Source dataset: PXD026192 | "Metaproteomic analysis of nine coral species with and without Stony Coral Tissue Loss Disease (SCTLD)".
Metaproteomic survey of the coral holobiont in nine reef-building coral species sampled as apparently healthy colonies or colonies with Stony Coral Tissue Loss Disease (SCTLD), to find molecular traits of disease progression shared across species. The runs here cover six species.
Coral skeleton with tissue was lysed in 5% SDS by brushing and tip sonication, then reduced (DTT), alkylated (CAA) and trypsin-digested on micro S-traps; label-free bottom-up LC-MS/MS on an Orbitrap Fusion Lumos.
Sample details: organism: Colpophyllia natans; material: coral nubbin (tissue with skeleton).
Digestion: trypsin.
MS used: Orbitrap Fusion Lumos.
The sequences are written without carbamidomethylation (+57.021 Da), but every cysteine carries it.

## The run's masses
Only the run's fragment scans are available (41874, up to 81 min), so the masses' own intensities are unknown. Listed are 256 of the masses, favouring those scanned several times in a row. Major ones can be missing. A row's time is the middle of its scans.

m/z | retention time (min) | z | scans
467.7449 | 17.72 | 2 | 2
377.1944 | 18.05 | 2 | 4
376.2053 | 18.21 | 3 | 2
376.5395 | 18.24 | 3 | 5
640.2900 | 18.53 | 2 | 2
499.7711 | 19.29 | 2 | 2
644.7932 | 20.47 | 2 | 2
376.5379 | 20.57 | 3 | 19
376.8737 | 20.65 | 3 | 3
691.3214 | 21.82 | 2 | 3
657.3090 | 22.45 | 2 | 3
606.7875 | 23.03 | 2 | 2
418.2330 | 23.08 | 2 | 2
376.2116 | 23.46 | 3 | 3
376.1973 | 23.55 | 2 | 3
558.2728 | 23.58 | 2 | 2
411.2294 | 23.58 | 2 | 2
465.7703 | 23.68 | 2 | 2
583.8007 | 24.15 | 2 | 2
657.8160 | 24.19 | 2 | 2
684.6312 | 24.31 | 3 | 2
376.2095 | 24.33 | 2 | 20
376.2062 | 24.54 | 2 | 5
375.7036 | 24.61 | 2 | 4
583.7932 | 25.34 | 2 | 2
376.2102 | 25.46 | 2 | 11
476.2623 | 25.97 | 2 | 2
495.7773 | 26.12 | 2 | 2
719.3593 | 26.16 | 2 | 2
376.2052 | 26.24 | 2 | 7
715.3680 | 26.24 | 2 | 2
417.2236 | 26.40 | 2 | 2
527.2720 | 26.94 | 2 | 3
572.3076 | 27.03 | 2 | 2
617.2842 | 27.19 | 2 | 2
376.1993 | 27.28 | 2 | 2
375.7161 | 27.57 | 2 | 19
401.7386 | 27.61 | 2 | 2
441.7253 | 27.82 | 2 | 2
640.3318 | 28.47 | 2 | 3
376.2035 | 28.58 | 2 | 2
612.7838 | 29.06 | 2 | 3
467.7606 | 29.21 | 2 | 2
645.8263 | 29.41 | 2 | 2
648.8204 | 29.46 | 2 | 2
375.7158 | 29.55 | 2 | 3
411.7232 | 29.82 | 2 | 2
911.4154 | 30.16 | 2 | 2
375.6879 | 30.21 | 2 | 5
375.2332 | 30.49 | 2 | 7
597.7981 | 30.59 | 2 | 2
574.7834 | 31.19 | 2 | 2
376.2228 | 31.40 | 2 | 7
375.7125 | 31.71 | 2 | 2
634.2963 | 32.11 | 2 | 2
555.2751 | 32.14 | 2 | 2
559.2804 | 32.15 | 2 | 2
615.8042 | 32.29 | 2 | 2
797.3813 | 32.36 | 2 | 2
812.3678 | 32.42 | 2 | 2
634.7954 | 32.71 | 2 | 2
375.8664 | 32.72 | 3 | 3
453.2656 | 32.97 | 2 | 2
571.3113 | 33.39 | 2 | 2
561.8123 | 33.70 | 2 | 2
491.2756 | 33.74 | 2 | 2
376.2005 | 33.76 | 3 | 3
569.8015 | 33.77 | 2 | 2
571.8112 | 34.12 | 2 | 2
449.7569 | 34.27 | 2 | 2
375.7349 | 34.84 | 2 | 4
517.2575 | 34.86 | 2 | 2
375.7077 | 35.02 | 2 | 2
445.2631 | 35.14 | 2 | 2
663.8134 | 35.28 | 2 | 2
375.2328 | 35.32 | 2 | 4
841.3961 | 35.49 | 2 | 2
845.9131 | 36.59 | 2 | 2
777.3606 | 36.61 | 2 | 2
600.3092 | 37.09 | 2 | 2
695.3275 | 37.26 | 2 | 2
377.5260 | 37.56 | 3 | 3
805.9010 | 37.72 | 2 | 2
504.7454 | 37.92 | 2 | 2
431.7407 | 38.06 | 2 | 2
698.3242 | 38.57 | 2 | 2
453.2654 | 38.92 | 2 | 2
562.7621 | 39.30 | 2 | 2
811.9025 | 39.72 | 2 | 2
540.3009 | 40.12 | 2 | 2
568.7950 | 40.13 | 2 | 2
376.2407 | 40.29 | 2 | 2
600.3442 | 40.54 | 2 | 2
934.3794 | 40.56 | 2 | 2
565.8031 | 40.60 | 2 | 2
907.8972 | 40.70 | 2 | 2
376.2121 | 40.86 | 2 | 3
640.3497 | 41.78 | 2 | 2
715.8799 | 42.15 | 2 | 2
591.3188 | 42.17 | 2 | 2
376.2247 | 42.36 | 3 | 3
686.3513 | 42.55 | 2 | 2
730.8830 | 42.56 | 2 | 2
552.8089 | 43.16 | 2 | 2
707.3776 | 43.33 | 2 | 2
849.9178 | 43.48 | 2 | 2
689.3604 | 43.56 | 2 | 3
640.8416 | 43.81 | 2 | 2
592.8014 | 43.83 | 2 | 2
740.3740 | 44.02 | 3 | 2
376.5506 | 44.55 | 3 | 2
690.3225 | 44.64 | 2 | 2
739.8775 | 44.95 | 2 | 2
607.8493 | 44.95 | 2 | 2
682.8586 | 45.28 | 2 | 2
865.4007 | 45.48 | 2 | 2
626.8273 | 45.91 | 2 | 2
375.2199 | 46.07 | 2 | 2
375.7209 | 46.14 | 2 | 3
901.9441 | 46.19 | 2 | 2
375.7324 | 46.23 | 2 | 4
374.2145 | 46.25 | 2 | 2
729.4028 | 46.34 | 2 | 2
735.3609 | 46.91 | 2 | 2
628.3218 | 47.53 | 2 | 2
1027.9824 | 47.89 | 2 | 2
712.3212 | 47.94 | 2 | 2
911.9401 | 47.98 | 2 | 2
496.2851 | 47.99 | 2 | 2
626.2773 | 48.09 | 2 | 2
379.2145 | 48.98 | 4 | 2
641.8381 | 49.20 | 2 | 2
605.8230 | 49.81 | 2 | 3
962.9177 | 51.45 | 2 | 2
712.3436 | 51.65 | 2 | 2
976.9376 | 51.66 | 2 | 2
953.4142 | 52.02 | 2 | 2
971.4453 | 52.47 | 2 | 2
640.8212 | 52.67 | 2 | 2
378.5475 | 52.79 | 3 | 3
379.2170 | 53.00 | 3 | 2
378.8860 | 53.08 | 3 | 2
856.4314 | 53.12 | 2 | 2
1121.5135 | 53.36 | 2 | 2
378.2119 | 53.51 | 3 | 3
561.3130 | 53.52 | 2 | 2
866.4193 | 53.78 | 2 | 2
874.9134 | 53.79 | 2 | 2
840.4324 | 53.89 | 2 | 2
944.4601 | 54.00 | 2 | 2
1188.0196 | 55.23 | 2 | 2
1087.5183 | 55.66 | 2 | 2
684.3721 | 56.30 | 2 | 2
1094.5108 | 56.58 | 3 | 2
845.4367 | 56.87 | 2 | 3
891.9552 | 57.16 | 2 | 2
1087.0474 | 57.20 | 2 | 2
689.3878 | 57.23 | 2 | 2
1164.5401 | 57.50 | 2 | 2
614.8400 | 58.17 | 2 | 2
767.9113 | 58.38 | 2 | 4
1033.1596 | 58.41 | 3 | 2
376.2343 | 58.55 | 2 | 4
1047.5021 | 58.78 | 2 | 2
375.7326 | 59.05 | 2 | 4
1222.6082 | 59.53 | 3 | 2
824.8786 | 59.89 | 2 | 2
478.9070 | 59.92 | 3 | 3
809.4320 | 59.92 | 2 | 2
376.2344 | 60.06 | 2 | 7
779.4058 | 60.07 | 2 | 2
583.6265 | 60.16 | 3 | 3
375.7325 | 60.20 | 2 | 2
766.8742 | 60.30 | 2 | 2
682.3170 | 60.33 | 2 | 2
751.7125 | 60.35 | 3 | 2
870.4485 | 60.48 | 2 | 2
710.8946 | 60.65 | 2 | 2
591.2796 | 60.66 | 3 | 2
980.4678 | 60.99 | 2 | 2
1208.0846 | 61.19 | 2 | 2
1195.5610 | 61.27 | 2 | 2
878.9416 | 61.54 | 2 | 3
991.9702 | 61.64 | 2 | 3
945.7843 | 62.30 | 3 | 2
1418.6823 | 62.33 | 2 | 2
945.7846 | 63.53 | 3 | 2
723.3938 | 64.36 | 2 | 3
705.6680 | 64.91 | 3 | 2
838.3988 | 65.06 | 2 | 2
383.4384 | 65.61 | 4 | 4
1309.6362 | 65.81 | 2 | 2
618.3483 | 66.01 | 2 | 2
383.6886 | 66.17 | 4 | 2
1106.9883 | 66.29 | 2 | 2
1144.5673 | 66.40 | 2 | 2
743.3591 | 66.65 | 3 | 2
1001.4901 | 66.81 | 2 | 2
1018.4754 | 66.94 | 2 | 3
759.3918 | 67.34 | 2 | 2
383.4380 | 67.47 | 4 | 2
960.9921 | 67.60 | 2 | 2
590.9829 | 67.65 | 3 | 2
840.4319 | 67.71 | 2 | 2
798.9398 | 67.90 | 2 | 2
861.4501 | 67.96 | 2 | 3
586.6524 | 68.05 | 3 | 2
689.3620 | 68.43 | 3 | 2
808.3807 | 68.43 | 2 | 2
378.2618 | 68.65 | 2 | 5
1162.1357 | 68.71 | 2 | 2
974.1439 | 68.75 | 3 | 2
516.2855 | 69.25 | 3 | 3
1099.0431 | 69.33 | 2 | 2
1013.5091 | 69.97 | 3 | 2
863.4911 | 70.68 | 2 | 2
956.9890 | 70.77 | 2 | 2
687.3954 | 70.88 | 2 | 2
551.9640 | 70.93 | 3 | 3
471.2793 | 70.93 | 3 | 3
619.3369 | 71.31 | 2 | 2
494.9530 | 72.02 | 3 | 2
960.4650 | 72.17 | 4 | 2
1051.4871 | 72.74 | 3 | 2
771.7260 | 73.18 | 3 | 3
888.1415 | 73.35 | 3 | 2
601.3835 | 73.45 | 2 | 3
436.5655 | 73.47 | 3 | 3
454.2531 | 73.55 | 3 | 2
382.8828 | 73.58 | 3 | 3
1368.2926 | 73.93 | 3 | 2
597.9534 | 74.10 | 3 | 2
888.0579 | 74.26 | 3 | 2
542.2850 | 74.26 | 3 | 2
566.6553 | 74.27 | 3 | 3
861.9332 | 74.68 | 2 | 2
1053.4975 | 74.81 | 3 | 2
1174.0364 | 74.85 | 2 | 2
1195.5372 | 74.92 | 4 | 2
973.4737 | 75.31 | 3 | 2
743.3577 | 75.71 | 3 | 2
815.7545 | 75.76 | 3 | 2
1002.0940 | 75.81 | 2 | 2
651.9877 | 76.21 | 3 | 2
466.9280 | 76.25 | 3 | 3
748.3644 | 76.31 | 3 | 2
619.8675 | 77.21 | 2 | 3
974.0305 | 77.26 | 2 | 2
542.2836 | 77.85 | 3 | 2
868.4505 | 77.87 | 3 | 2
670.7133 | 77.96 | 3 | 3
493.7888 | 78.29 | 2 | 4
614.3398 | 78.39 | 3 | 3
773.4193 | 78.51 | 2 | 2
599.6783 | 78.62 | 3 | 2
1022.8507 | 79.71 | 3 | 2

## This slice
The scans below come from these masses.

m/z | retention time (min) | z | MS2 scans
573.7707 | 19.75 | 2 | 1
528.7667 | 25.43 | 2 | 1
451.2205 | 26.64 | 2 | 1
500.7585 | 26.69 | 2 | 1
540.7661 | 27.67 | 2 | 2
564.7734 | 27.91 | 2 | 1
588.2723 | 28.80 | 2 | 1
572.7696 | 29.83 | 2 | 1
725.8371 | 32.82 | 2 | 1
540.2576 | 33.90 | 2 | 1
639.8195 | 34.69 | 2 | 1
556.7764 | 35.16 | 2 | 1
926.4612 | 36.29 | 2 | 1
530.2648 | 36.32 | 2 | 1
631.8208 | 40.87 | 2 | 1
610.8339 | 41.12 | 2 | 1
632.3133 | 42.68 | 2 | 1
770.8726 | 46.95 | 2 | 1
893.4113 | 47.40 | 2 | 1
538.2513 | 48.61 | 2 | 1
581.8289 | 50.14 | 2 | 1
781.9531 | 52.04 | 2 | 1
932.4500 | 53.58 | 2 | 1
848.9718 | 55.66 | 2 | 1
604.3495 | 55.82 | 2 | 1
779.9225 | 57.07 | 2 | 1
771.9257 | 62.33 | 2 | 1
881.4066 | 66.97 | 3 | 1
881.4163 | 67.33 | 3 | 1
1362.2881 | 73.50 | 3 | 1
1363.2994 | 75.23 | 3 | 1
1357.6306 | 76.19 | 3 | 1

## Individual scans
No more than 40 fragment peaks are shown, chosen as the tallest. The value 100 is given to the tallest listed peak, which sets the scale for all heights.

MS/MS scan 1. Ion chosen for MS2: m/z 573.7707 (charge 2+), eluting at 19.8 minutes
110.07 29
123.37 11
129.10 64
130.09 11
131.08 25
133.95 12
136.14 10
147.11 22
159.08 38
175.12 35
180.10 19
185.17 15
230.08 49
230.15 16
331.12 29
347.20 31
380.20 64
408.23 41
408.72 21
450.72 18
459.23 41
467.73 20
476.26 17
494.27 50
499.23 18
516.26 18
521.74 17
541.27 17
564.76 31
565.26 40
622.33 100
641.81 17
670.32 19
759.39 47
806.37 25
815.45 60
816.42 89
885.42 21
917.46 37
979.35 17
Match: DNTGHQFATR, probability 0.99
Peak identities:
110.07 29 = H immonium
123.37 11 = none
129.10 64 = none
130.09 11 = none
131.08 25 = TG-CO internal
133.95 12 = none
136.14 10 = none
147.11 22 = none
159.08 38 = TG internal
175.12 35 = y1
180.10 19 = none
185.17 15 = none
230.08 49 = b2
230.15 16 = none
331.12 29 = b3
347.20 31 = y3
380.20 64 = y6(2+)
408.23 41 = none
408.72 21 = none
450.72 18 = y8-NH3(2+)
459.23 41 = y8(2+)
467.73 20 = none
476.26 17 = y4-H2O
494.27 50 = y4
499.23 18 = none
516.26 18 = none
521.74 17 = none
541.27 17 = none
564.76 31 = parent-H2O(2+)
565.26 40 = parent-NH3(2+)
622.33 100 = y5
641.81 17 = none
670.32 19 = none
759.39 47 = y6
806.37 25 = none
815.45 60 = none
816.42 89 = y7
885.42 21 = none
917.46 37 = y8
979.35 17 = none

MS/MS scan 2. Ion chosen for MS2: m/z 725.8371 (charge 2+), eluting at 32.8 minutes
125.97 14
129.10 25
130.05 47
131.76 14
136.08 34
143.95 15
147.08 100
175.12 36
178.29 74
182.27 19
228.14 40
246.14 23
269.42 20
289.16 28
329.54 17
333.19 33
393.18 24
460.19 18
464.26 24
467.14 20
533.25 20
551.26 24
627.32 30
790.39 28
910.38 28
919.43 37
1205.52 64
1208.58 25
Match: VQVHYYEDGNVQ, probability 0.99
Peak identities:
125.97 14 = none
129.10 25 = none
130.05 47 = y1-NH3
131.76 14 = none
136.08 34 = Y immonium
143.95 15 = none
147.08 100 = y1
175.12 36 = none
178.29 74 = none
182.27 19 = none
228.14 40 = b2
246.14 23 = y2
269.42 20 = none
289.16 28 = none
329.54 17 = none
333.19 33 = none
393.18 24 = none
460.19 18 = none
464.26 24 = b4
467.14 20 = none
533.25 20 = none
551.26 24 = none
627.32 30 = b5
790.39 28 = b6
910.38 28 = none
919.43 37 = b7
1205.52 64 = b10
1208.58 25 = none

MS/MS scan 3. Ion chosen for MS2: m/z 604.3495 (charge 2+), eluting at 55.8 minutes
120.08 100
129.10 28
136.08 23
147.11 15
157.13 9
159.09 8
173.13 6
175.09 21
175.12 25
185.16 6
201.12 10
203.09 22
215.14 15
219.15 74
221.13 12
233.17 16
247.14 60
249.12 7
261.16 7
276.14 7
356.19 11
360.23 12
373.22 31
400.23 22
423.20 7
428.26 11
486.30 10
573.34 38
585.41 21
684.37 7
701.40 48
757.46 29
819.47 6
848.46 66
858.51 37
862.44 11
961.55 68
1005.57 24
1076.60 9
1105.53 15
Match: FVLFQSIPTR, probability 0.99
Peak identities:
120.08 100 = F immonium
129.10 28 = none
136.08 23 = none
147.11 15 = none
157.13 9 = none
159.09 8 = none
173.13 6 = SI-CO internal
175.09 21 = none
175.12 25 = y1
185.16 6 = none
201.12 10 = SI internal
203.09 22 = none
215.14 15 = none
219.15 74 = a2
221.13 12 = none
233.17 16 = LF-CO internal
247.14 60 = b2
249.12 7 = none
261.16 7 = LF internal
276.14 7 = FQ internal
356.19 11 = y3-NH3
360.23 12 = b3
373.22 31 = y3
400.23 22 = none
423.20 7 = none
428.26 11 = none
486.30 10 = y4
573.34 38 = y5
585.41 21 = none
684.37 7 = y6-NH3
701.40 48 = y6
757.46 29 = none
819.47 6 = none
848.46 66 = y7
858.51 37 = none
862.44 11 = none
961.55 68 = y8
1005.57 24 = none
1076.60 9 = none
1105.53 15 = none

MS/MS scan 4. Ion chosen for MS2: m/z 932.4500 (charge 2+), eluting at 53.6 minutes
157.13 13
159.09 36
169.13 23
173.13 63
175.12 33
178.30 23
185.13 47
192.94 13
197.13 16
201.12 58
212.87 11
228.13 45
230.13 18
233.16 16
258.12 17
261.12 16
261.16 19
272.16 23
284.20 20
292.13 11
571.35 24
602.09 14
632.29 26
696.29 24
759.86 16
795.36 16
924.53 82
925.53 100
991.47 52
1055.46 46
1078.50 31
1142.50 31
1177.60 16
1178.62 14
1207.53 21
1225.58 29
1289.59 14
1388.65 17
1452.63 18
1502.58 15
Match: ALVQYFSPYVSADM(ox)EK, probability 0.99
Peak identities:
157.13 13 = a2
159.09 36 = none
169.13 23 = none
173.13 63 = none
175.12 33 = none
178.30 23 = none
185.13 47 = b2
192.94 13 = none
197.13 16 = none
201.12 58 = none
212.87 11 = none
228.13 45 = none
230.13 18 = none
233.16 16 = none
258.12 17 = none
261.12 16 = none
261.16 19 = none
272.16 23 = none
284.20 20 = b3
292.13 11 = none
571.35 24 = none
602.09 14 = none
632.29 26 = y6-CH4SO
696.29 24 = y6
759.86 16 = none
795.36 16 = y7
924.53 82 = none
925.53 100 = none
991.47 52 = none
1055.46 46 = y9
1078.50 31 = y10-CH4SO
1142.50 31 = y10
1177.60 16 = none
1178.62 14 = none
1207.53 21 = none
1225.58 29 = y11-CH4SO
1289.59 14 = y11
1388.65 17 = none
1452.63 18 = y12
1502.58 15 = none

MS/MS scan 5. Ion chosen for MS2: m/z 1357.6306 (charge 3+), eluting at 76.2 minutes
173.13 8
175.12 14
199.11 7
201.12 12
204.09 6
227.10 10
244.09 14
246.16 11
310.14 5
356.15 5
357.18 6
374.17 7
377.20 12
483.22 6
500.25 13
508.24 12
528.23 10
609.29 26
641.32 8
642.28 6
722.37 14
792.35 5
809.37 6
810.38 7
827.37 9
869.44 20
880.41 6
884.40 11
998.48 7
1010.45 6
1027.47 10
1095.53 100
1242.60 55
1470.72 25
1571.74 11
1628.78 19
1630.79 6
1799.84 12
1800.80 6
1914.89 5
Match: SLGQNPTEAELQDMINEVDADGNGTIDFPEFLTMMAR with an M+1 precursor, probability 0.40; alternatively SLGQNPTEAELQNMINEVDADGNGTIDFPEFLTMMAR with an M+2 precursor, probability 0.20; alternatively SLGQNPTEAELQNMIN(deam)EVDADGNGTIDFPEFLTMMAR with an M+1 precursor, probability 0.10; alternatively SLGQNPTEAELQN(deam)MINEVDADGNGTIDFPEFLTMMAR with an M+1 precursor, probability 0.10
Peak identities (best match):
173.13 8 = a2
175.12 14 = y1
199.11 7 = PT internal
201.12 12 = b2
204.09 6 = none
227.10 10 = PE internal
244.09 14 = QD internal
246.16 11 = y2
310.14 5 = none
356.15 5 = none
357.18 6 = LQD internal
374.17 7 = FPE internal
377.20 12 = y3
483.22 6 = b5-NH3
500.25 13 = b5
508.24 12 = y4
528.23 10 = PTEAE internal
609.29 26 = y5
641.32 8 = PTEAEL internal
642.28 6 = none
722.37 14 = y6
792.35 5 = none
809.37 6 = none
810.38 7 = none
827.37 9 = none
869.44 20 = y7
880.41 6 = b9-H2O
884.40 11 = none
998.48 7 = y8
1010.45 6 = b10-NH3
1027.47 10 = b10
1095.53 100 = y9
1242.60 55 = y10
1470.72 25 = y12
1571.74 11 = y13
1628.78 19 = y14
1630.79 6 = none
1799.84 12 = y16
1800.80 6 = none
1914.89 5 = y17

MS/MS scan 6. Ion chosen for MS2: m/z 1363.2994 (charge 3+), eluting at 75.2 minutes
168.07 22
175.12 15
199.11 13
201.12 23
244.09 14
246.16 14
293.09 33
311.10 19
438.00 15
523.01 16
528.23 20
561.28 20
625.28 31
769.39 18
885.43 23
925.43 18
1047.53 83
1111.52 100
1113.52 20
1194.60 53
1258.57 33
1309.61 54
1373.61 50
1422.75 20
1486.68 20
Match: SLGQNPTEAELQNMINEVDADGNGTIDFPEFLTM(ox)MAR with an M+3 precursor, probability 0.40; alternatively SLGQNPTEAELQNMINEVDADGNGTIDFPEFLTMM(ox)AR with an M+3 precursor, probability 0.20; alternatively SLGQNPTEAELQNMINEVDADGN(deam)GTIDFPEFLTM(ox)MAR with an M+2 precursor, probability 0.15
Peak identities (best match):
168.07 22 = none
175.12 15 = y1
199.11 13 = PT internal
201.12 23 = b2
244.09 14 = NE internal
246.16 14 = y2
293.09 33 = none
311.10 19 = none
438.00 15 = none
523.01 16 = none
528.23 20 = none
561.28 20 = y5-CH4SO
625.28 31 = y5
769.39 18 = none
885.43 23 = y7
925.43 18 = none
1047.53 83 = y9-CH4SO
1111.52 100 = y9
1113.52 20 = none
1194.60 53 = y10-CH4SO
1258.57 33 = y10
1309.61 54 = none
1373.61 50 = y11
1422.75 20 = none
1486.68 20 = y12

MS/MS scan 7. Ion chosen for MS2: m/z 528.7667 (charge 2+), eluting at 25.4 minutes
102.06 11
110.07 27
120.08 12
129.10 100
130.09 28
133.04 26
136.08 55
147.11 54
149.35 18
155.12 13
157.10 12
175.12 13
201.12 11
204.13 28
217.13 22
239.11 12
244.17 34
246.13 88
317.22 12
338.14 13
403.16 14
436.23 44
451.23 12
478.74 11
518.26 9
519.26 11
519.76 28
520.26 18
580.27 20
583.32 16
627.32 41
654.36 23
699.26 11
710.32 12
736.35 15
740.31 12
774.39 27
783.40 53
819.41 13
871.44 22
Match: CLEAHEIGK, probability 0.90
Peak identities:
102.06 11 = E immonium
110.07 27 = H immonium
120.08 12 = none
129.10 100 = y1-H2O
130.09 28 = y1-NH3
133.04 26 = a1
136.08 55 = none
147.11 54 = y1
149.35 18 = none
155.12 13 = none
157.10 12 = none
175.12 13 = none
201.12 11 = none
204.13 28 = y2
217.13 22 = none
239.11 12 = none
244.17 34 = none
246.13 88 = a2
317.22 12 = y3
338.14 13 = EAH internal
403.16 14 = b3
436.23 44 = none
451.23 12 = LEAH internal
478.74 11 = none
518.26 9 = none
519.26 11 = none
519.76 28 = parent-H2O(2+)
520.26 18 = none
580.27 20 = none
583.32 16 = y5
627.32 41 = none
654.36 23 = y6
699.26 11 = none
710.32 12 = none
736.35 15 = none
740.31 12 = b6
774.39 27 = none
783.40 53 = y7
819.41 13 = none
871.44 22 = none

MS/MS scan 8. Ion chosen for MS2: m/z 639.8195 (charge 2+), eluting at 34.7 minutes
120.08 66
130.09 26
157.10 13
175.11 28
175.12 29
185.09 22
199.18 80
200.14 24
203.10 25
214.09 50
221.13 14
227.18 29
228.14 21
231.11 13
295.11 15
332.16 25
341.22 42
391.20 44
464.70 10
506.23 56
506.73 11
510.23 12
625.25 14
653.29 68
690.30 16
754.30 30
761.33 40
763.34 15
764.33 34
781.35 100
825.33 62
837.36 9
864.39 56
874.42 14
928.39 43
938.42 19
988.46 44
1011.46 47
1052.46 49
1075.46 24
Match: LINLAEDDM(ox)TK, probability 0.99
Peak identities:
120.08 66 = none
130.09 26 = y1-NH3
157.10 13 = none
175.11 28 = none
175.12 29 = none
185.09 22 = none
199.18 80 = a2
200.14 24 = none
203.10 25 = none
214.09 50 = none
221.13 14 = none
227.18 29 = b2
228.14 21 = none
231.11 13 = none
295.11 15 = none
332.16 25 = none
341.22 42 = b3
391.20 44 = none
464.70 10 = none
506.23 56 = none
506.73 11 = none
510.23 12 = y4
625.25 14 = y5
653.29 68 = none
690.30 16 = y6-CH4SO
754.30 30 = y6
761.33 40 = y7-CH4SO
763.34 15 = none
764.33 34 = none
781.35 100 = none
825.33 62 = y7
837.36 9 = none
864.39 56 = none
874.42 14 = y8-CH4SO
928.39 43 = none
938.42 19 = y8
988.46 44 = y9-CH4SO
1011.46 47 = none
1052.46 49 = y9
1075.46 24 = none

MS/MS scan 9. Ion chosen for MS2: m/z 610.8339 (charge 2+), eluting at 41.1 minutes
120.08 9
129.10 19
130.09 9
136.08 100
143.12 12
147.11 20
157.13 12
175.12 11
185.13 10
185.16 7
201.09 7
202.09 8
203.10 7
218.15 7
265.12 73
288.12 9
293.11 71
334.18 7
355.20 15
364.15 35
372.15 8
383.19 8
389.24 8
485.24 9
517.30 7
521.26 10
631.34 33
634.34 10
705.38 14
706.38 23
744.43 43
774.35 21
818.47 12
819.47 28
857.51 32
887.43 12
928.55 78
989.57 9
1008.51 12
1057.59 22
Match: YEAIIQNLEK, probability 0.98
Peak identities:
120.08 9 = none
129.10 19 = y1-H2O
130.09 9 = y1-NH3
136.08 100 = Y immonium
143.12 12 = none
147.11 20 = y1
157.13 12 = AI-CO internal
175.12 11 = none
185.13 10 = AI internal
185.16 7 = none
201.09 7 = EA internal
202.09 8 = none
203.10 7 = none
218.15 7 = none
265.12 73 = a2
288.12 9 = none
293.11 71 = b2
334.18 7 = none
355.20 15 = none
364.15 35 = b3
372.15 8 = none
383.19 8 = none
389.24 8 = y3
485.24 9 = QNLE internal
517.30 7 = none
521.26 10 = none
631.34 33 = y5
634.34 10 = none
705.38 14 = none
706.38 23 = none
744.43 43 = y6
774.35 21 = none
818.47 12 = none
819.47 28 = none
857.51 32 = y7
887.43 12 = none
928.55 78 = y8
989.57 9 = none
1008.51 12 = none
1057.59 22 = y9

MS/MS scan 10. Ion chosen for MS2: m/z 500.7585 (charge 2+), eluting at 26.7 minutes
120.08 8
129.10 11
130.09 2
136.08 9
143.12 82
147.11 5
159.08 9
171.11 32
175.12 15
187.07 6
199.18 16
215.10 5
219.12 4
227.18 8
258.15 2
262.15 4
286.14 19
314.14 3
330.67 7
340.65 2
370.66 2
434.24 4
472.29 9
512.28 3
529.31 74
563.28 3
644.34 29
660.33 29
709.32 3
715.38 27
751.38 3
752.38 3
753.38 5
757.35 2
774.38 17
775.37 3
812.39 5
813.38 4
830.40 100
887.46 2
Match: AVDADGPLSR, probability 0.99
Peak identities:
120.08 8 = none
129.10 11 = none
130.09 2 = none
136.08 9 = none
143.12 82 = a2
147.11 5 = none
159.08 9 = DA-CO internal
171.11 32 = b2
175.12 15 = y1
187.07 6 = DA internal
199.18 16 = none
215.10 5 = VD internal
219.12 4 = none
227.18 8 = none
258.15 2 = a3
262.15 4 = y2
286.14 19 = b3
314.14 3 = none
330.67 7 = none
340.65 2 = none
370.66 2 = none
434.24 4 = none
472.29 9 = y4
512.28 3 = y5-NH3
529.31 74 = y5
563.28 3 = none
644.34 29 = y6
660.33 29 = none
709.32 3 = none
715.38 27 = y7
751.38 3 = none
752.38 3 = none
753.38 5 = none
757.35 2 = none
774.38 17 = none
775.37 3 = none
812.39 5 = y8-H2O
813.38 4 = none
830.40 100 = y8
887.46 2 = none

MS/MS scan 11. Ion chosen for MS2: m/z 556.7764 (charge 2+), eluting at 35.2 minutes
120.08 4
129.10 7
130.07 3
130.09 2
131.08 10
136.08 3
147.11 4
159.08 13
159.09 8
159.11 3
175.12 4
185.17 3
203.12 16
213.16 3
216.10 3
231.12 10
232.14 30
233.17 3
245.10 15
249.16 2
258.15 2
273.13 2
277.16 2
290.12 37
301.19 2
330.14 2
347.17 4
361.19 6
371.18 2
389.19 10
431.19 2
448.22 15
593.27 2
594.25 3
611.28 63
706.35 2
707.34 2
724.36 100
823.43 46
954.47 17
Match: SAMVLYTDGR, probability 0.99
Peak identities:
120.08 4 = none
129.10 7 = none
130.07 3 = none
130.09 2 = none
131.08 10 = a2
136.08 3 = Y immonium
147.11 4 = none
159.08 13 = b2
159.09 8 = none
159.11 3 = none
175.12 4 = y1
185.17 3 = VL-CO internal
203.12 16 = MV-CO internal
213.16 3 = VL internal
216.10 3 = none
231.12 10 = MV internal
232.14 30 = y2
233.17 3 = none
245.10 15 = none
249.16 2 = LY-CO internal
258.15 2 = none
273.13 2 = none
277.16 2 = LY internal
290.12 37 = b3
301.19 2 = none
330.14 2 = y3-NH3
347.17 4 = y3
361.19 6 = a4
371.18 2 = b4-H2O
389.19 10 = b4
431.19 2 = y4-NH3
448.22 15 = y4
593.27 2 = y5-H2O
594.25 3 = y5-NH3
611.28 63 = y5
706.35 2 = y6-H2O
707.34 2 = y6-NH3
724.36 100 = y6
823.43 46 = y7
954.47 17 = y8

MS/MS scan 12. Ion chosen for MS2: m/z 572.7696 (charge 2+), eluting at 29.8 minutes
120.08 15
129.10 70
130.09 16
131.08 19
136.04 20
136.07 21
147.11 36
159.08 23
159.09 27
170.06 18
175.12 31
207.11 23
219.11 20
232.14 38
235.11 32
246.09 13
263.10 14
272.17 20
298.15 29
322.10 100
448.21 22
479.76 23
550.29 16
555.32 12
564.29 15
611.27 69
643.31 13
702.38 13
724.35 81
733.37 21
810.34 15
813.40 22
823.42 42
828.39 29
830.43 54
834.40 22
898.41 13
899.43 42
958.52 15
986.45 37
Match: MNAGQTGFYR, probability 0.90
Peak identities:
120.08 15 = F immonium
129.10 70 = none
130.09 16 = none
131.08 19 = none
136.04 20 = none
136.07 21 = Y immonium
147.11 36 = none
159.08 23 = none
159.09 27 = none
170.06 18 = none
175.12 31 = y1
207.11 23 = none
219.11 20 = none
232.14 38 = none
235.11 32 = none
246.09 13 = b2
263.10 14 = none
272.17 20 = none
298.15 29 = none
322.10 100 = none
448.21 22 = none
479.76 23 = none
550.29 16 = none
555.32 12 = none
564.29 15 = none
611.27 69 = none
643.31 13 = y5
702.38 13 = none
724.35 81 = none
733.37 21 = none
810.34 15 = none
813.40 22 = none
823.42 42 = none
828.39 29 = y7
830.43 54 = none
834.40 22 = none
898.41 13 = none
899.43 42 = y8
958.52 15 = none
986.45 37 = none

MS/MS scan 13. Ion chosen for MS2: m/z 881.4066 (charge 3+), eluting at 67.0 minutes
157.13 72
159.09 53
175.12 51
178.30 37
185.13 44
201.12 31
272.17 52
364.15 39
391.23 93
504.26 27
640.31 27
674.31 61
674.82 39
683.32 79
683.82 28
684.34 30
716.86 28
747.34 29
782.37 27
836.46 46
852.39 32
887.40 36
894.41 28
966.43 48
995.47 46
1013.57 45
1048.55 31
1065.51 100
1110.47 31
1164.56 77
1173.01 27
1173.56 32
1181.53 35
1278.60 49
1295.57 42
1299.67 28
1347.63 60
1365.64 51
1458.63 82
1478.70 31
Match: ALISEFGTDHIYNADTFNEMTPR, probability 0.90
Peak identities:
157.13 72 = a2
159.09 53 = none
175.12 51 = y1
178.30 37 = none
185.13 44 = b2
201.12 31 = none
272.17 52 = y2
364.15 39 = SEF internal
391.23 93 = none
504.26 27 = y4
640.31 27 = none
674.31 61 = none
674.82 39 = none
683.32 79 = none
683.82 28 = none
684.34 30 = none
716.86 28 = none
747.34 29 = y6
782.37 27 = none
836.46 46 = none
852.39 32 = none
887.40 36 = none
894.41 28 = y7
966.43 48 = none
995.47 46 = y8
1013.57 45 = none
1048.55 31 = none
1065.51 100 = none
1110.47 31 = none
1164.56 77 = none
1173.01 27 = y20(2+)
1173.56 32 = none
1181.53 35 = y10
1278.60 49 = none
1295.57 42 = y11
1299.67 28 = none
1347.63 60 = none
1365.64 51 = none
1458.63 82 = y12
1478.70 31 = none

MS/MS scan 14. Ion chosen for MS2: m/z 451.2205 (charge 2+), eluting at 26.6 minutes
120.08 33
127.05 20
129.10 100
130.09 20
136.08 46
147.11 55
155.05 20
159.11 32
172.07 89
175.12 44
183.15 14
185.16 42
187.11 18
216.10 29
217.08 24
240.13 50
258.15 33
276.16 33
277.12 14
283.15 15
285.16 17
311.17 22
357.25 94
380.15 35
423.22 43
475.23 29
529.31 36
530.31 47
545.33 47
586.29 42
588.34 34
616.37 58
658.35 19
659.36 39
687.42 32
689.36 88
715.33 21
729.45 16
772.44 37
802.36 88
Match: VSEYFEK, probability 0.98
Peak identities:
120.08 33 = F immonium
127.05 20 = none
129.10 100 = y1-H2O
130.09 20 = y1-NH3
136.08 46 = Y immonium
147.11 55 = y1
155.05 20 = none
159.11 32 = a2
172.07 89 = none
175.12 44 = none
183.15 14 = none
185.16 42 = none
187.11 18 = b2
216.10 29 = none
217.08 24 = none
240.13 50 = none
258.15 33 = y2-H2O
276.16 33 = y2
277.12 14 = none
283.15 15 = none
285.16 17 = none
311.17 22 = none
357.25 94 = none
380.15 35 = SEY internal
423.22 43 = y3
475.23 29 = none
529.31 36 = none
530.31 47 = none
545.33 47 = none
586.29 42 = y4
588.34 34 = none
616.37 58 = none
658.35 19 = none
659.36 39 = none
687.42 32 = none
689.36 88 = none
715.33 21 = y5
729.45 16 = none
772.44 37 = none
802.36 88 = y6

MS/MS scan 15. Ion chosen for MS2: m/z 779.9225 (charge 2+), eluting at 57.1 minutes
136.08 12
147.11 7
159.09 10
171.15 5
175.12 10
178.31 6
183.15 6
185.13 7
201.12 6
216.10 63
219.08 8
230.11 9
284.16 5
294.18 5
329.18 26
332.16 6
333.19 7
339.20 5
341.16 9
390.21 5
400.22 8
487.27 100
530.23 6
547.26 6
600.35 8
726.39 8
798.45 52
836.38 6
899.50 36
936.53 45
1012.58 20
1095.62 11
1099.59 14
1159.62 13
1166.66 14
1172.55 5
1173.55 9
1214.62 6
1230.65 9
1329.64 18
Match: TNLAM(ox)ITPTIPGWK, probability 0.99
Peak identities:
136.08 12 = none
147.11 7 = y1
159.09 10 = W immonium
171.15 5 = none
175.12 10 = none
178.31 6 = none
183.15 6 = none
185.13 7 = LA internal
201.12 6 = none
216.10 63 = b2
219.08 8 = AM(ox) internal
230.11 9 = none
284.16 5 = none
294.18 5 = none
329.18 26 = b3
332.16 6 = LAM(ox) internal
333.19 7 = y2
339.20 5 = none
341.16 9 = PGW internal
390.21 5 = y3
400.22 8 = b4
487.27 100 = y4
530.23 6 = b5-NH3
547.26 6 = b5
600.35 8 = y5
726.39 8 = none
798.45 52 = y7
836.38 6 = none
899.50 36 = y8
936.53 45 = none
1012.58 20 = y9
1095.62 11 = y10-CH4SO
1099.59 14 = none
1159.62 13 = y10
1166.66 14 = y11-CH4SO
1172.55 5 = none
1173.55 9 = none
1214.62 6 = none
1230.65 9 = y11
1329.64 18 = none

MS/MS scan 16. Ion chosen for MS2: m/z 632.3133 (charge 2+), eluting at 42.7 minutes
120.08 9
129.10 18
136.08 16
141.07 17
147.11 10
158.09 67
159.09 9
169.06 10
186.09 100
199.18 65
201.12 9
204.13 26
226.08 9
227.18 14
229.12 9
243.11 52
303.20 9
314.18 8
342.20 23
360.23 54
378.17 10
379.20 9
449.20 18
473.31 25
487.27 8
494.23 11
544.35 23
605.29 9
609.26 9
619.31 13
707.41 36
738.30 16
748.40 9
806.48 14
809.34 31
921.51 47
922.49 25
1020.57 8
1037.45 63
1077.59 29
Match: LIN(deam)LAEDDMTK, probability 0.99
Peak identities:
120.08 9 = none
129.10 18 = y1-H2O
136.08 16 = none
141.07 17 = none
147.11 10 = y1
158.09 67 = none
159.09 9 = none
169.06 10 = none
186.09 100 = none
199.18 65 = a2
201.12 9 = none
204.13 26 = none
226.08 9 = none
227.18 14 = b2
229.12 9 = none
243.11 52 = none
303.20 9 = none
314.18 8 = none
342.20 23 = b3
360.23 54 = none
378.17 10 = none
379.20 9 = y3
449.20 18 = none
473.31 25 = none
487.27 8 = none
494.23 11 = y4
544.35 23 = none
605.29 9 = none
609.26 9 = y5
619.31 13 = none
707.41 36 = none
738.30 16 = y6
748.40 9 = none
806.48 14 = none
809.34 31 = y7
921.51 47 = none
922.49 25 = none
1020.57 8 = none
1037.45 63 = y9
1077.59 29 = none

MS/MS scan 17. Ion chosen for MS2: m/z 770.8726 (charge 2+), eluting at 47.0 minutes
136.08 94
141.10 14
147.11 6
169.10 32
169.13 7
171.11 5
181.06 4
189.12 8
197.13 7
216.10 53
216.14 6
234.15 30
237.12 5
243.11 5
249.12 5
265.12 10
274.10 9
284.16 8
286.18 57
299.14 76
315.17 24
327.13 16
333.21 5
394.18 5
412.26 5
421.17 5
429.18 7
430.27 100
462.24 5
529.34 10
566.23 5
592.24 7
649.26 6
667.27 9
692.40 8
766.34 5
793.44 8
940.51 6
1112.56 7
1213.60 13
Match: SQVFTTYADNQPAV, probability 0.80
Peak identities:
136.08 94 = Y immonium
141.10 14 = none
147.11 6 = none
169.10 32 = none
169.13 7 = none
171.11 5 = y2-H2O
181.06 4 = none
189.12 8 = y2
197.13 7 = none
216.10 53 = b2
216.14 6 = none
234.15 30 = none
237.12 5 = none
243.11 5 = none
249.12 5 = none
265.12 10 = none
274.10 9 = none
284.16 8 = none
286.18 57 = y3
299.14 76 = none
315.17 24 = b3
327.13 16 = none
333.21 5 = none
394.18 5 = none
412.26 5 = none
421.17 5 = none
429.18 7 = ADNQ internal
430.27 100 = none
462.24 5 = b4
529.34 10 = none
566.23 5 = none
592.24 7 = none
649.26 6 = none
667.27 9 = none
692.40 8 = none
766.34 5 = none
793.44 8 = none
940.51 6 = none
1112.56 7 = none
1213.60 13 = none

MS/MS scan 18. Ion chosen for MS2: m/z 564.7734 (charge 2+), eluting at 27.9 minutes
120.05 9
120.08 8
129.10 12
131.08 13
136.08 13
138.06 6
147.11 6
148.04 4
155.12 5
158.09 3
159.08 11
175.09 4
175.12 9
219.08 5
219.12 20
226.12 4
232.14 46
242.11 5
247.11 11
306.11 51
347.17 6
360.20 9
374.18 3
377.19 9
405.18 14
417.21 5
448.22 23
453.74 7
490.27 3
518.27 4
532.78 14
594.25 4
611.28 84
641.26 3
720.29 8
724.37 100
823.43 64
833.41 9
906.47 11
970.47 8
Relative to scan 11, this peptide measures about 15.99 Da heavier. The peaks in common include that scan's b2, y1, y2, y3, y4, y5, y6 and y7. Moved by the same mass: that scan's b3 to 306.11, b4 to 405.18, y8 to 970.47.
Match: SAM(ox)VLYTDGR, probability 0.99
Peak identities:
120.05 9 = none
120.08 8 = none
129.10 12 = none
131.08 13 = a2
136.08 13 = Y immonium
138.06 6 = none
147.11 6 = none
148.04 4 = none
155.12 5 = none
158.09 3 = y1-NH3
159.08 11 = b2
175.09 4 = none
175.12 9 = y1
219.08 5 = AM(ox) internal
219.12 20 = M(ox)V-CO internal
226.12 4 = none
232.14 46 = y2
242.11 5 = b3-CH4SO
247.11 11 = M(ox)V internal
306.11 51 = b3
347.17 6 = y3
360.20 9 = M(ox)VL internal
374.18 3 = none
377.19 9 = a4
405.18 14 = b4
417.21 5 = none
448.22 23 = y4
453.74 7 = none
490.27 3 = none
518.27 4 = none
532.78 14 = parent-CH4SO(2+)
594.25 4 = y5-NH3
611.28 84 = y5
641.26 3 = none
720.29 8 = none
724.37 100 = y6
823.43 64 = y7
833.41 9 = b8-CH4SO
906.47 11 = y8-CH4SO
970.47 8 = y8

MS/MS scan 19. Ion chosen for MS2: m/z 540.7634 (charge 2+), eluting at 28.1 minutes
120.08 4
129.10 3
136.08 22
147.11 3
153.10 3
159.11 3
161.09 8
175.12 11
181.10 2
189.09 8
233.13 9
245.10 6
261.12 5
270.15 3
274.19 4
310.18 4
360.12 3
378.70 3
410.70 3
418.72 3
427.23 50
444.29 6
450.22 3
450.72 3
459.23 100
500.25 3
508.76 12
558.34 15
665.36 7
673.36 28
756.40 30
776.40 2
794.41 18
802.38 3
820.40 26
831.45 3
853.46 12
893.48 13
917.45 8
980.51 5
Match: YPM(ox)DNGIVR, probability 0.99
Peak identities:
120.08 4 = none
129.10 3 = none
136.08 22 = Y immonium
147.11 3 = none
153.10 3 = none
159.11 3 = none
161.09 8 = none
175.12 11 = y1
181.10 2 = none
189.09 8 = none
233.13 9 = a2
245.10 6 = PM(ox) internal
261.12 5 = b2
270.15 3 = none
274.19 4 = y2
310.18 4 = none
360.12 3 = PM(ox)D internal
378.70 3 = y7-CH4SO(2+)
410.70 3 = y7(2+)
418.72 3 = none
427.23 50 = y8-CH4SO(2+)
444.29 6 = y4
450.22 3 = y8-H2O(2+)
450.72 3 = y8-NH3(2+)
459.23 100 = y8(2+)
500.25 3 = none
508.76 12 = parent-CH4SO(2+)
558.34 15 = y5
665.36 7 = none
673.36 28 = y6
756.40 30 = y7-CH4SO
776.40 2 = none
794.41 18 = none
802.38 3 = none
820.40 26 = y7
831.45 3 = none
853.46 12 = y8-CH4SO
893.48 13 = none
917.45 8 = y8
980.51 5 = none

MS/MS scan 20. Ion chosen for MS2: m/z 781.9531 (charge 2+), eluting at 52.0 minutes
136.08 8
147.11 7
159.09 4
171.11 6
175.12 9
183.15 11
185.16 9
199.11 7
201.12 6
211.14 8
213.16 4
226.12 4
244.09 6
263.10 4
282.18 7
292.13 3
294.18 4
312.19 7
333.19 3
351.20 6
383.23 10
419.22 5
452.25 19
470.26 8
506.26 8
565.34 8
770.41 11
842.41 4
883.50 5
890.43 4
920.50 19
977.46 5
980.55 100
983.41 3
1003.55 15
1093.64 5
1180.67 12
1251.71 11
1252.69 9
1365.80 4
Match: TPIASIPLPGNEVVR, probability 0.99
Peak identities:
136.08 8 = none
147.11 7 = none
159.09 4 = none
171.11 6 = a2
175.12 9 = y1
183.15 11 = PI-CO internal
185.16 9 = none
199.11 7 = b2
201.12 6 = SI internal
211.14 8 = PI internal
213.16 4 = none
226.12 4 = none
244.09 6 = NE internal
263.10 4 = none
282.18 7 = PIA internal
292.13 3 = none
294.18 4 = b3-H2O
312.19 7 = b3
333.19 3 = none
351.20 6 = none
383.23 10 = b4
419.22 5 = none
452.25 19 = b5-H2O
470.26 8 = b5
506.26 8 = none
565.34 8 = b6-H2O
770.41 11 = y7
842.41 4 = none
883.50 5 = y8
890.43 4 = none
920.50 19 = none
977.46 5 = none
980.55 100 = y9
983.41 3 = none
1003.55 15 = none
1093.64 5 = y10
1180.67 12 = y11
1251.71 11 = y12
1252.69 9 = none
1365.80 4 = none

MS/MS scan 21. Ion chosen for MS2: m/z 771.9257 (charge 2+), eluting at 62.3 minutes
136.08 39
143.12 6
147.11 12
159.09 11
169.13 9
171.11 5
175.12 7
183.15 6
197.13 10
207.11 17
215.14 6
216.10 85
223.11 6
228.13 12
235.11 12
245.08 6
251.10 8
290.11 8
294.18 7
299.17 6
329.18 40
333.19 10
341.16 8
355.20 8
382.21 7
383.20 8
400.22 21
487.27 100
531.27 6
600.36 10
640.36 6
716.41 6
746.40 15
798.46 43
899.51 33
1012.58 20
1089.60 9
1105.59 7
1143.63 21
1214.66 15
Against scan 15, this peptide measures about 15.99 Da lighter. The peaks in common include that scan's b4, y1, y2, y4, y5, y7, y8 and y9. Shifted by that mass: scan 15's b5 to 531.27, y10 to 1143.63, y11 to 1214.66.
Match: TNLAMITPTIPGWK, probability 0.99
Peak identities:
136.08 39 = none
143.12 6 = none
147.11 12 = y1
159.09 11 = W immonium
169.13 9 = none
171.11 5 = none
175.12 7 = none
183.15 6 = none
197.13 10 = IT-H2O internal
207.11 17 = none
215.14 6 = IT internal
216.10 85 = b2
223.11 6 = none
228.13 12 = NL internal
235.11 12 = none
245.08 6 = none
251.10 8 = none
290.11 8 = none
294.18 7 = none
299.17 6 = NLA internal
329.18 40 = b3
333.19 10 = y2
341.16 8 = PGW internal
355.20 8 = none
382.21 7 = b4-H2O
383.20 8 = b4-NH3
400.22 21 = b4
487.27 100 = y4
531.27 6 = b5
600.36 10 = y5
640.36 6 = none
716.41 6 = none
746.40 15 = none
798.46 43 = y7
899.51 33 = y8
1012.58 20 = y9
1089.60 9 = none
1105.59 7 = none
1143.63 21 = y10
1214.66 15 = y11

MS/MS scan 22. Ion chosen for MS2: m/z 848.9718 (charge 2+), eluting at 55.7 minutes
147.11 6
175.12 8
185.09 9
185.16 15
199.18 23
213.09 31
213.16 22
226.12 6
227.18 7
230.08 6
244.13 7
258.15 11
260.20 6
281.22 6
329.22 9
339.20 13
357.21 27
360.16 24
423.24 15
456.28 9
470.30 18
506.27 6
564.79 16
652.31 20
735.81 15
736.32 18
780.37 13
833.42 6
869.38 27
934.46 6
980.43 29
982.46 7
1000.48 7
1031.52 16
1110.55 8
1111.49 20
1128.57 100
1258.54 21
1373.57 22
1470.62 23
Match: unidentified

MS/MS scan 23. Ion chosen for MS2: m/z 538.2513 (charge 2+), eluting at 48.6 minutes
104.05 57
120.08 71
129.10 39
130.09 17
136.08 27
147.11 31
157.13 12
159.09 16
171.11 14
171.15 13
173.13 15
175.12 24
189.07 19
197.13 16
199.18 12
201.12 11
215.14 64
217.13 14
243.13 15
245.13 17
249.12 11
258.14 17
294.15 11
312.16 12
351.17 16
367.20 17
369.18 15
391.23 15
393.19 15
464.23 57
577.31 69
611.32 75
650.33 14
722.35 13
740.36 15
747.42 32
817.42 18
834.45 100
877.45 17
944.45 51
Match: MGFEPFGYK, probability 0.99
Peak identities:
104.05 57 = M immonium
120.08 71 = F immonium
129.10 39 = y1-H2O
130.09 17 = y1-NH3
136.08 27 = Y immonium
147.11 31 = y1
157.13 12 = none
159.09 16 = none
171.11 14 = none
171.15 13 = none
173.13 15 = none
175.12 24 = none
189.07 19 = b2
197.13 16 = none
199.18 12 = none
201.12 11 = none
215.14 64 = none
217.13 14 = none
243.13 15 = none
245.13 17 = none
249.12 11 = y4-NH3(2+)
258.14 17 = none
294.15 11 = none
312.16 12 = none
351.17 16 = none
367.20 17 = y3
369.18 15 = none
391.23 15 = none
393.19 15 = none
464.23 57 = none
577.31 69 = none
611.32 75 = y5
650.33 14 = none
722.35 13 = y6-H2O
740.36 15 = y6
747.42 32 = none
817.42 18 = none
834.45 100 = none
877.45 17 = none
944.45 51 = y8

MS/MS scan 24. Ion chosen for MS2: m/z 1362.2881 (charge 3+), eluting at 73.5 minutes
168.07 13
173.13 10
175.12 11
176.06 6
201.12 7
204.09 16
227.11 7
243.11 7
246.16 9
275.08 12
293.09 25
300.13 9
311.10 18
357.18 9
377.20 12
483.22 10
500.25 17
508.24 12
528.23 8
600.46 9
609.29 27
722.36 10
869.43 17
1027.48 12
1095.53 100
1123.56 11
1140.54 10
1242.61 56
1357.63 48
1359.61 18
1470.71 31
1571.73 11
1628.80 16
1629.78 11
Match: SLGQNPTEAELQNM(ox)INEVDADGNGTIDFPEFLTMMAR, probability 0.90
Peak identities:
168.07 13 = none
173.13 10 = a2
175.12 11 = y1
176.06 6 = none
201.12 7 = b2
204.09 16 = none
227.11 7 = none
243.11 7 = QN internal
246.16 9 = y2
275.08 12 = none
293.09 25 = none
300.13 9 = GQN internal
311.10 18 = none
357.18 9 = none
377.20 12 = y3
483.22 10 = b5-NH3
500.25 17 = b5
508.24 12 = y4
528.23 8 = PTEAE internal
600.46 9 = none
609.29 27 = y5
722.36 10 = y6
869.43 17 = y7
1027.48 12 = b10
1095.53 100 = y9
1123.56 11 = none
1140.54 10 = b11
1242.61 56 = y10
1357.63 48 = y11
1359.61 18 = none
1470.71 31 = y12
1571.73 11 = none
1628.80 16 = y14
1629.78 11 = none

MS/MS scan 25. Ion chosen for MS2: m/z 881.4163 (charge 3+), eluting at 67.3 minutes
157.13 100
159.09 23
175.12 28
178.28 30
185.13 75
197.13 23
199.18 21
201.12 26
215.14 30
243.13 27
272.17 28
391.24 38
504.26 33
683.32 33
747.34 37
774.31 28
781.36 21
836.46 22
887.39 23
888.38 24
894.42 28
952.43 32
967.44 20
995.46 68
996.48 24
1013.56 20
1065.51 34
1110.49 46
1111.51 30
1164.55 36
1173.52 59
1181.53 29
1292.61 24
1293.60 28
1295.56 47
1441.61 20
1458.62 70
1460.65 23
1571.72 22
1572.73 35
Same precursor as scan 13 and at about the same time. Recurring here: scan 13's y2, y4, y6, y7, y8, y10, y11 and y12.
Match: ALISEFGTDHIYNADTFNEMTPR, probability 0.99
Peak identities:
157.13 100 = a2
159.09 23 = none
175.12 28 = y1
178.28 30 = none
185.13 75 = b2
197.13 23 = none
199.18 21 = none
201.12 26 = IS internal
215.14 30 = none
243.13 27 = none
272.17 28 = y2
391.24 38 = none
504.26 33 = y4
683.32 33 = none
747.34 37 = y6
774.31 28 = none
781.36 21 = none
836.46 22 = none
887.39 23 = none
888.38 24 = none
894.42 28 = y7
952.43 32 = none
967.44 20 = none
995.46 68 = y8
996.48 24 = none
1013.56 20 = none
1065.51 34 = none
1110.49 46 = y9
1111.51 30 = none
1164.55 36 = none
1173.52 59 = none
1181.53 29 = y10
1292.61 24 = none
1293.60 28 = none
1295.56 47 = y11
1441.61 20 = y12-NH3
1458.62 70 = y12
1460.65 23 = none
1571.72 22 = y13
1572.73 35 = y13+i

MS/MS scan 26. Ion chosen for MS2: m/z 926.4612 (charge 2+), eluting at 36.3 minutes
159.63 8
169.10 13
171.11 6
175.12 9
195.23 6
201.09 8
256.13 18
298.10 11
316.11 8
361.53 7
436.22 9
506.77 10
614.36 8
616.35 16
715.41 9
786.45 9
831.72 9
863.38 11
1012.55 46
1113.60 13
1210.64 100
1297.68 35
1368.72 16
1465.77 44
Match: EGEAPASPTPEAVASPVSR, probability 0.99
Peak identities:
159.63 8 = none
169.10 13 = AP internal
171.11 6 = AV internal
175.12 9 = y1
195.23 6 = none
201.09 8 = EA internal
256.13 18 = PAS internal
298.10 11 = b3-H2O
316.11 8 = b3
361.53 7 = none
436.22 9 = none
506.77 10 = y10(2+)
614.36 8 = none
616.35 16 = y6
715.41 9 = y7
786.45 9 = y8
831.72 9 = none
863.38 11 = none
1012.55 46 = y10
1113.60 13 = y11
1210.64 100 = y12
1297.68 35 = y13
1368.72 16 = y14
1465.77 44 = y15

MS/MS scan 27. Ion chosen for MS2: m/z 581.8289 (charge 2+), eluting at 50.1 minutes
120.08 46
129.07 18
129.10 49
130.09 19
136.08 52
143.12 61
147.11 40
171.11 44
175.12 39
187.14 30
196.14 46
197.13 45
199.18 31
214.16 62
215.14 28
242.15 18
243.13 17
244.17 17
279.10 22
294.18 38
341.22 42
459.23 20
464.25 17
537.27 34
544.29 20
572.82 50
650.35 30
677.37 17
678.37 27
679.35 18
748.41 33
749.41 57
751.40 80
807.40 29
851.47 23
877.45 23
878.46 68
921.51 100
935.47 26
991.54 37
Match: QIGLTLNEFK, probability 0.99
Peak identities:
120.08 46 = F immonium
129.07 18 = none
129.10 49 = y1-H2O
130.09 19 = y1-NH3
136.08 52 = none
143.12 61 = none
147.11 40 = y1
171.11 44 = none
175.12 39 = none
187.14 30 = none
196.14 46 = none
197.13 45 = none
199.18 31 = none
214.16 62 = a2
215.14 28 = none
242.15 18 = b2
243.13 17 = none
244.17 17 = none
279.10 22 = none
294.18 38 = y2
341.22 42 = none
459.23 20 = none
464.25 17 = none
537.27 34 = y4
544.29 20 = none
572.82 50 = parent-H2O(2+)
650.35 30 = y5
677.37 17 = none
678.37 27 = none
679.35 18 = none
748.41 33 = none
749.41 57 = none
751.40 80 = y6
807.40 29 = none
851.47 23 = b8-H2O
877.45 23 = none
878.46 68 = none
921.51 100 = y8
935.47 26 = none
991.54 37 = none

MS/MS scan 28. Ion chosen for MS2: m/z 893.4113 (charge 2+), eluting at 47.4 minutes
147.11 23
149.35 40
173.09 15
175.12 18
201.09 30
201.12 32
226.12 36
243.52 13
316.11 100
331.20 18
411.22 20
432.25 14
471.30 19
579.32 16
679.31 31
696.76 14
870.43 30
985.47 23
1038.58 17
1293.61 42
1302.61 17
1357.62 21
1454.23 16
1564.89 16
Match: AEDIPQM(ox)DSGFFEGVK, probability 0.98
Peak identities:
147.11 23 = y1
149.35 40 = none
173.09 15 = a2
175.12 18 = none
201.09 30 = b2
201.12 32 = none
226.12 36 = PQ internal
243.52 13 = none
316.11 100 = b3
331.20 18 = none
411.22 20 = none
432.25 14 = y4
471.30 19 = none
579.32 16 = y5
679.31 31 = y12(2+)
696.76 14 = none
870.43 30 = y8
985.47 23 = y9
1038.58 17 = none
1293.61 42 = none
1302.61 17 = none
1357.62 21 = y12
1454.23 16 = none
1564.89 16 = none

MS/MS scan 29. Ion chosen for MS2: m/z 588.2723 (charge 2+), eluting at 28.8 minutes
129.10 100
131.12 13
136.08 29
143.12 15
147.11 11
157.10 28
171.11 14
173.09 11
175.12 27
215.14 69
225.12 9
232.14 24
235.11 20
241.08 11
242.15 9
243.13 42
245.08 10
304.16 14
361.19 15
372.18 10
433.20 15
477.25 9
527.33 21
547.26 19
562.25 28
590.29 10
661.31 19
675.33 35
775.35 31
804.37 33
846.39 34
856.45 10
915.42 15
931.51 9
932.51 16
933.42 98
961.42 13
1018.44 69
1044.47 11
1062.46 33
Match: LEEELEEER, probability 0.90
Peak identities:
129.10 100 = none
131.12 13 = none
136.08 29 = none
143.12 15 = none
147.11 11 = none
157.10 28 = none
171.11 14 = none
173.09 11 = none
175.12 27 = y1
215.14 69 = a2
225.12 9 = b2-H2O
232.14 24 = none
235.11 20 = none
241.08 11 = none
242.15 9 = none
243.13 42 = b2
245.08 10 = none
304.16 14 = y2
361.19 15 = none
372.18 10 = b3
433.20 15 = y3
477.25 9 = none
527.33 21 = none
547.26 19 = none
562.25 28 = y4
590.29 10 = none
661.31 19 = none
675.33 35 = y5
775.35 31 = none
804.37 33 = y6
846.39 34 = none
856.45 10 = none
915.42 15 = y7-H2O
931.51 9 = none
932.51 16 = none
933.42 98 = y7
961.42 13 = none
1018.44 69 = none
1044.47 11 = none
1062.46 33 = y8

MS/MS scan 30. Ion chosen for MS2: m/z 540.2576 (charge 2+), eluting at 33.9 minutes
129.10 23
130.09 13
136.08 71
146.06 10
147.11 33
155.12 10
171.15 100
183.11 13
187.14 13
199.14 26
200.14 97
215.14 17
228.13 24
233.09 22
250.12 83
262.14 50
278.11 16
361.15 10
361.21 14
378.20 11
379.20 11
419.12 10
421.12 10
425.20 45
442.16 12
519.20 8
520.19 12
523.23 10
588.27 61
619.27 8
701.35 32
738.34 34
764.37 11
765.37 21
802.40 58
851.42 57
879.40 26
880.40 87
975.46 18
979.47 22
Match: NYTIYYDK, probability 0.99
Peak identities:
129.10 23 = y1-H2O
130.09 13 = y1-NH3
136.08 71 = Y immonium
146.06 10 = none
147.11 33 = y1
155.12 10 = none
171.15 100 = none
183.11 13 = none
187.14 13 = none
199.14 26 = none
200.14 97 = none
215.14 17 = none
228.13 24 = none
233.09 22 = none
250.12 83 = a2
262.14 50 = y2
278.11 16 = b2
361.15 10 = b3-H2O
361.21 14 = none
378.20 11 = YTI internal
379.20 11 = none
419.12 10 = none
421.12 10 = none
425.20 45 = y3
442.16 12 = YYD internal
519.20 8 = none
520.19 12 = none
523.23 10 = none
588.27 61 = y4
619.27 8 = none
701.35 32 = y5
738.34 34 = none
764.37 11 = none
765.37 21 = none
802.40 58 = y6
851.42 57 = none
879.40 26 = none
880.40 87 = none
975.46 18 = none
979.47 22 = none

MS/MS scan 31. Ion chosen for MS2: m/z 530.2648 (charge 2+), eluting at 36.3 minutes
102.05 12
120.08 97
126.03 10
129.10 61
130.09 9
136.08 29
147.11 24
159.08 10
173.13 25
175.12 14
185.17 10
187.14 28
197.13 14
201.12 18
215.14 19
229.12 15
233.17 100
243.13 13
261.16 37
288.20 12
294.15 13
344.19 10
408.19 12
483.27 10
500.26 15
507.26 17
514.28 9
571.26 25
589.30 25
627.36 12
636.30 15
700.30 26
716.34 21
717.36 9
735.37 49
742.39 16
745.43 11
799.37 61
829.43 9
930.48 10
Match: FLVEYNM(ox)K, probability 0.99
Peak identities:
102.05 12 = E immonium
120.08 97 = F immonium
126.03 10 = none
129.10 61 = y1-H2O
130.09 9 = y1-NH3
136.08 29 = Y immonium
147.11 24 = y1
159.08 10 = none
173.13 25 = none
175.12 14 = none
185.17 10 = none
187.14 28 = none
197.13 14 = none
201.12 18 = VE-CO internal
215.14 19 = none
229.12 15 = VE internal
233.17 100 = a2
243.13 13 = none
261.16 37 = b2
288.20 12 = none
294.15 13 = y2
344.19 10 = y3-CH4SO
408.19 12 = y3
483.27 10 = none
500.26 15 = none
507.26 17 = y4-CH4SO
514.28 9 = none
571.26 25 = y4
589.30 25 = none
627.36 12 = none
636.30 15 = y5-CH4SO
700.30 26 = y5
716.34 21 = none
717.36 9 = none
735.37 49 = y6-CH4SO
742.39 16 = none
745.43 11 = none
799.37 61 = y6
829.43 9 = none
930.48 10 = none

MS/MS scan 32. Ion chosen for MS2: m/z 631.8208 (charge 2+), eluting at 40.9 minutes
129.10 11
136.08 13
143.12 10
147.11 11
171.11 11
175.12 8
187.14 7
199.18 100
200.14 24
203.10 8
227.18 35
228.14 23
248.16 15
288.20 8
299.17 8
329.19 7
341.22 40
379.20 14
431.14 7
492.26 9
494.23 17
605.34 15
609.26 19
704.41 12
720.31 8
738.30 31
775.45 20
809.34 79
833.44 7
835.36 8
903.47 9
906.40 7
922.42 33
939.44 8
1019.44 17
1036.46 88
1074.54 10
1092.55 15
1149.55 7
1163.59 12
Compared with scan 16, this peptide measures about 0.99 Da lighter. Recurring here: scan 16's b2, y1, y3, y4, y5, y6 and y7. Moved by the same mass: scan 16's b3 to 341.22, y9 to 1036.46.
Match: LINLAEDDMTK, probability 0.99
Peak identities:
129.10 11 = y1-H2O
136.08 13 = none
143.12 10 = none
147.11 11 = y1
171.11 11 = none
175.12 8 = none
187.14 7 = none
199.18 100 = a2
200.14 24 = IN-CO internal
203.10 8 = none
227.18 35 = b2
228.14 23 = IN internal
248.16 15 = y2
288.20 8 = none
299.17 8 = NLA internal
329.19 7 = none
341.22 40 = b3
379.20 14 = y3
431.14 7 = AEDD internal
492.26 9 = none
494.23 17 = y4
605.34 15 = none
609.26 19 = y5
704.41 12 = none
720.31 8 = none
738.30 31 = y6
775.45 20 = none
809.34 79 = y7
833.44 7 = none
835.36 8 = none
903.47 9 = none
906.40 7 = none
922.42 33 = y8
939.44 8 = none
1019.44 17 = y9-NH3
1036.46 88 = y9
1074.54 10 = none
1092.55 15 = none
1149.55 7 = y10
1163.59 12 = none

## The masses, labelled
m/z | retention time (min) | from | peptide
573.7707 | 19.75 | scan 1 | DNTGHQFATR
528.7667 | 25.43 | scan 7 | CLEAHEIGK
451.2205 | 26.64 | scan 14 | VSEYFEK
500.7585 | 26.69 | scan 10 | AVDADGPLSR
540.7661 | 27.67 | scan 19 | YPM(ox)DNGIVR
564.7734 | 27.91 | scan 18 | SAM(ox)VLYTDGR
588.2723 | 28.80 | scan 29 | LEEELEEER
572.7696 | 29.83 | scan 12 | MNAGQTGFYR
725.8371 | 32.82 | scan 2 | VQVHYYEDGNVQ
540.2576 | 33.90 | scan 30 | NYTIYYDK
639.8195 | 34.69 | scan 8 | LINLAEDDM(ox)TK
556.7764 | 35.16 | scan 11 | SAMVLYTDGR
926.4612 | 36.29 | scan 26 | EGEAPASPTPEAVASPVSR
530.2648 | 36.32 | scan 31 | FLVEYNM(ox)K
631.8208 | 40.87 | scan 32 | LINLAEDDMTK
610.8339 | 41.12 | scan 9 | YEAIIQNLEK
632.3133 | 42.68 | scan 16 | LIN(deam)LAEDDMTK
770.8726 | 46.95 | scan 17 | SQVFTTYADNQPAV (uncertain)
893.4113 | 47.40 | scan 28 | AEDIPQM(ox)DSGFFEGVK
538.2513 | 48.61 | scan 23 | MGFEPFGYK
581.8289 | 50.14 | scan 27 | QIGLTLNEFK
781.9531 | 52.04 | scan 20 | TPIASIPLPGNEVVR
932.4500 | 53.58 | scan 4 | ALVQYFSPYVSADM(ox)EK
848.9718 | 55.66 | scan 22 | unlabelled
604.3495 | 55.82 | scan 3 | FVLFQSIPTR
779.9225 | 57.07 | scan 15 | TNLAM(ox)ITPTIPGWK
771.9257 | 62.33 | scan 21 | TNLAMITPTIPGWK
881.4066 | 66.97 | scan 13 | ALISEFGTDHIYNADTFNEMTPR
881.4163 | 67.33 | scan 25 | ALISEFGTDHIYNADTFNEMTPR
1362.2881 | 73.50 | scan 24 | SLGQNPTEAELQNM(ox)INEVDADGNGTIDFPEFLTMMAR
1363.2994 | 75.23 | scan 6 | SLGQNPTEAELQNMINEVDADGNGTIDFPEFLTM(ox)MAR with an M+3 precursor (only a guess)
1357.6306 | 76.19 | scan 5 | SLGQNPTEAELQDMINEVDADGNGTIDFPEFLTMMAR with an M+1 precursor (only a guess)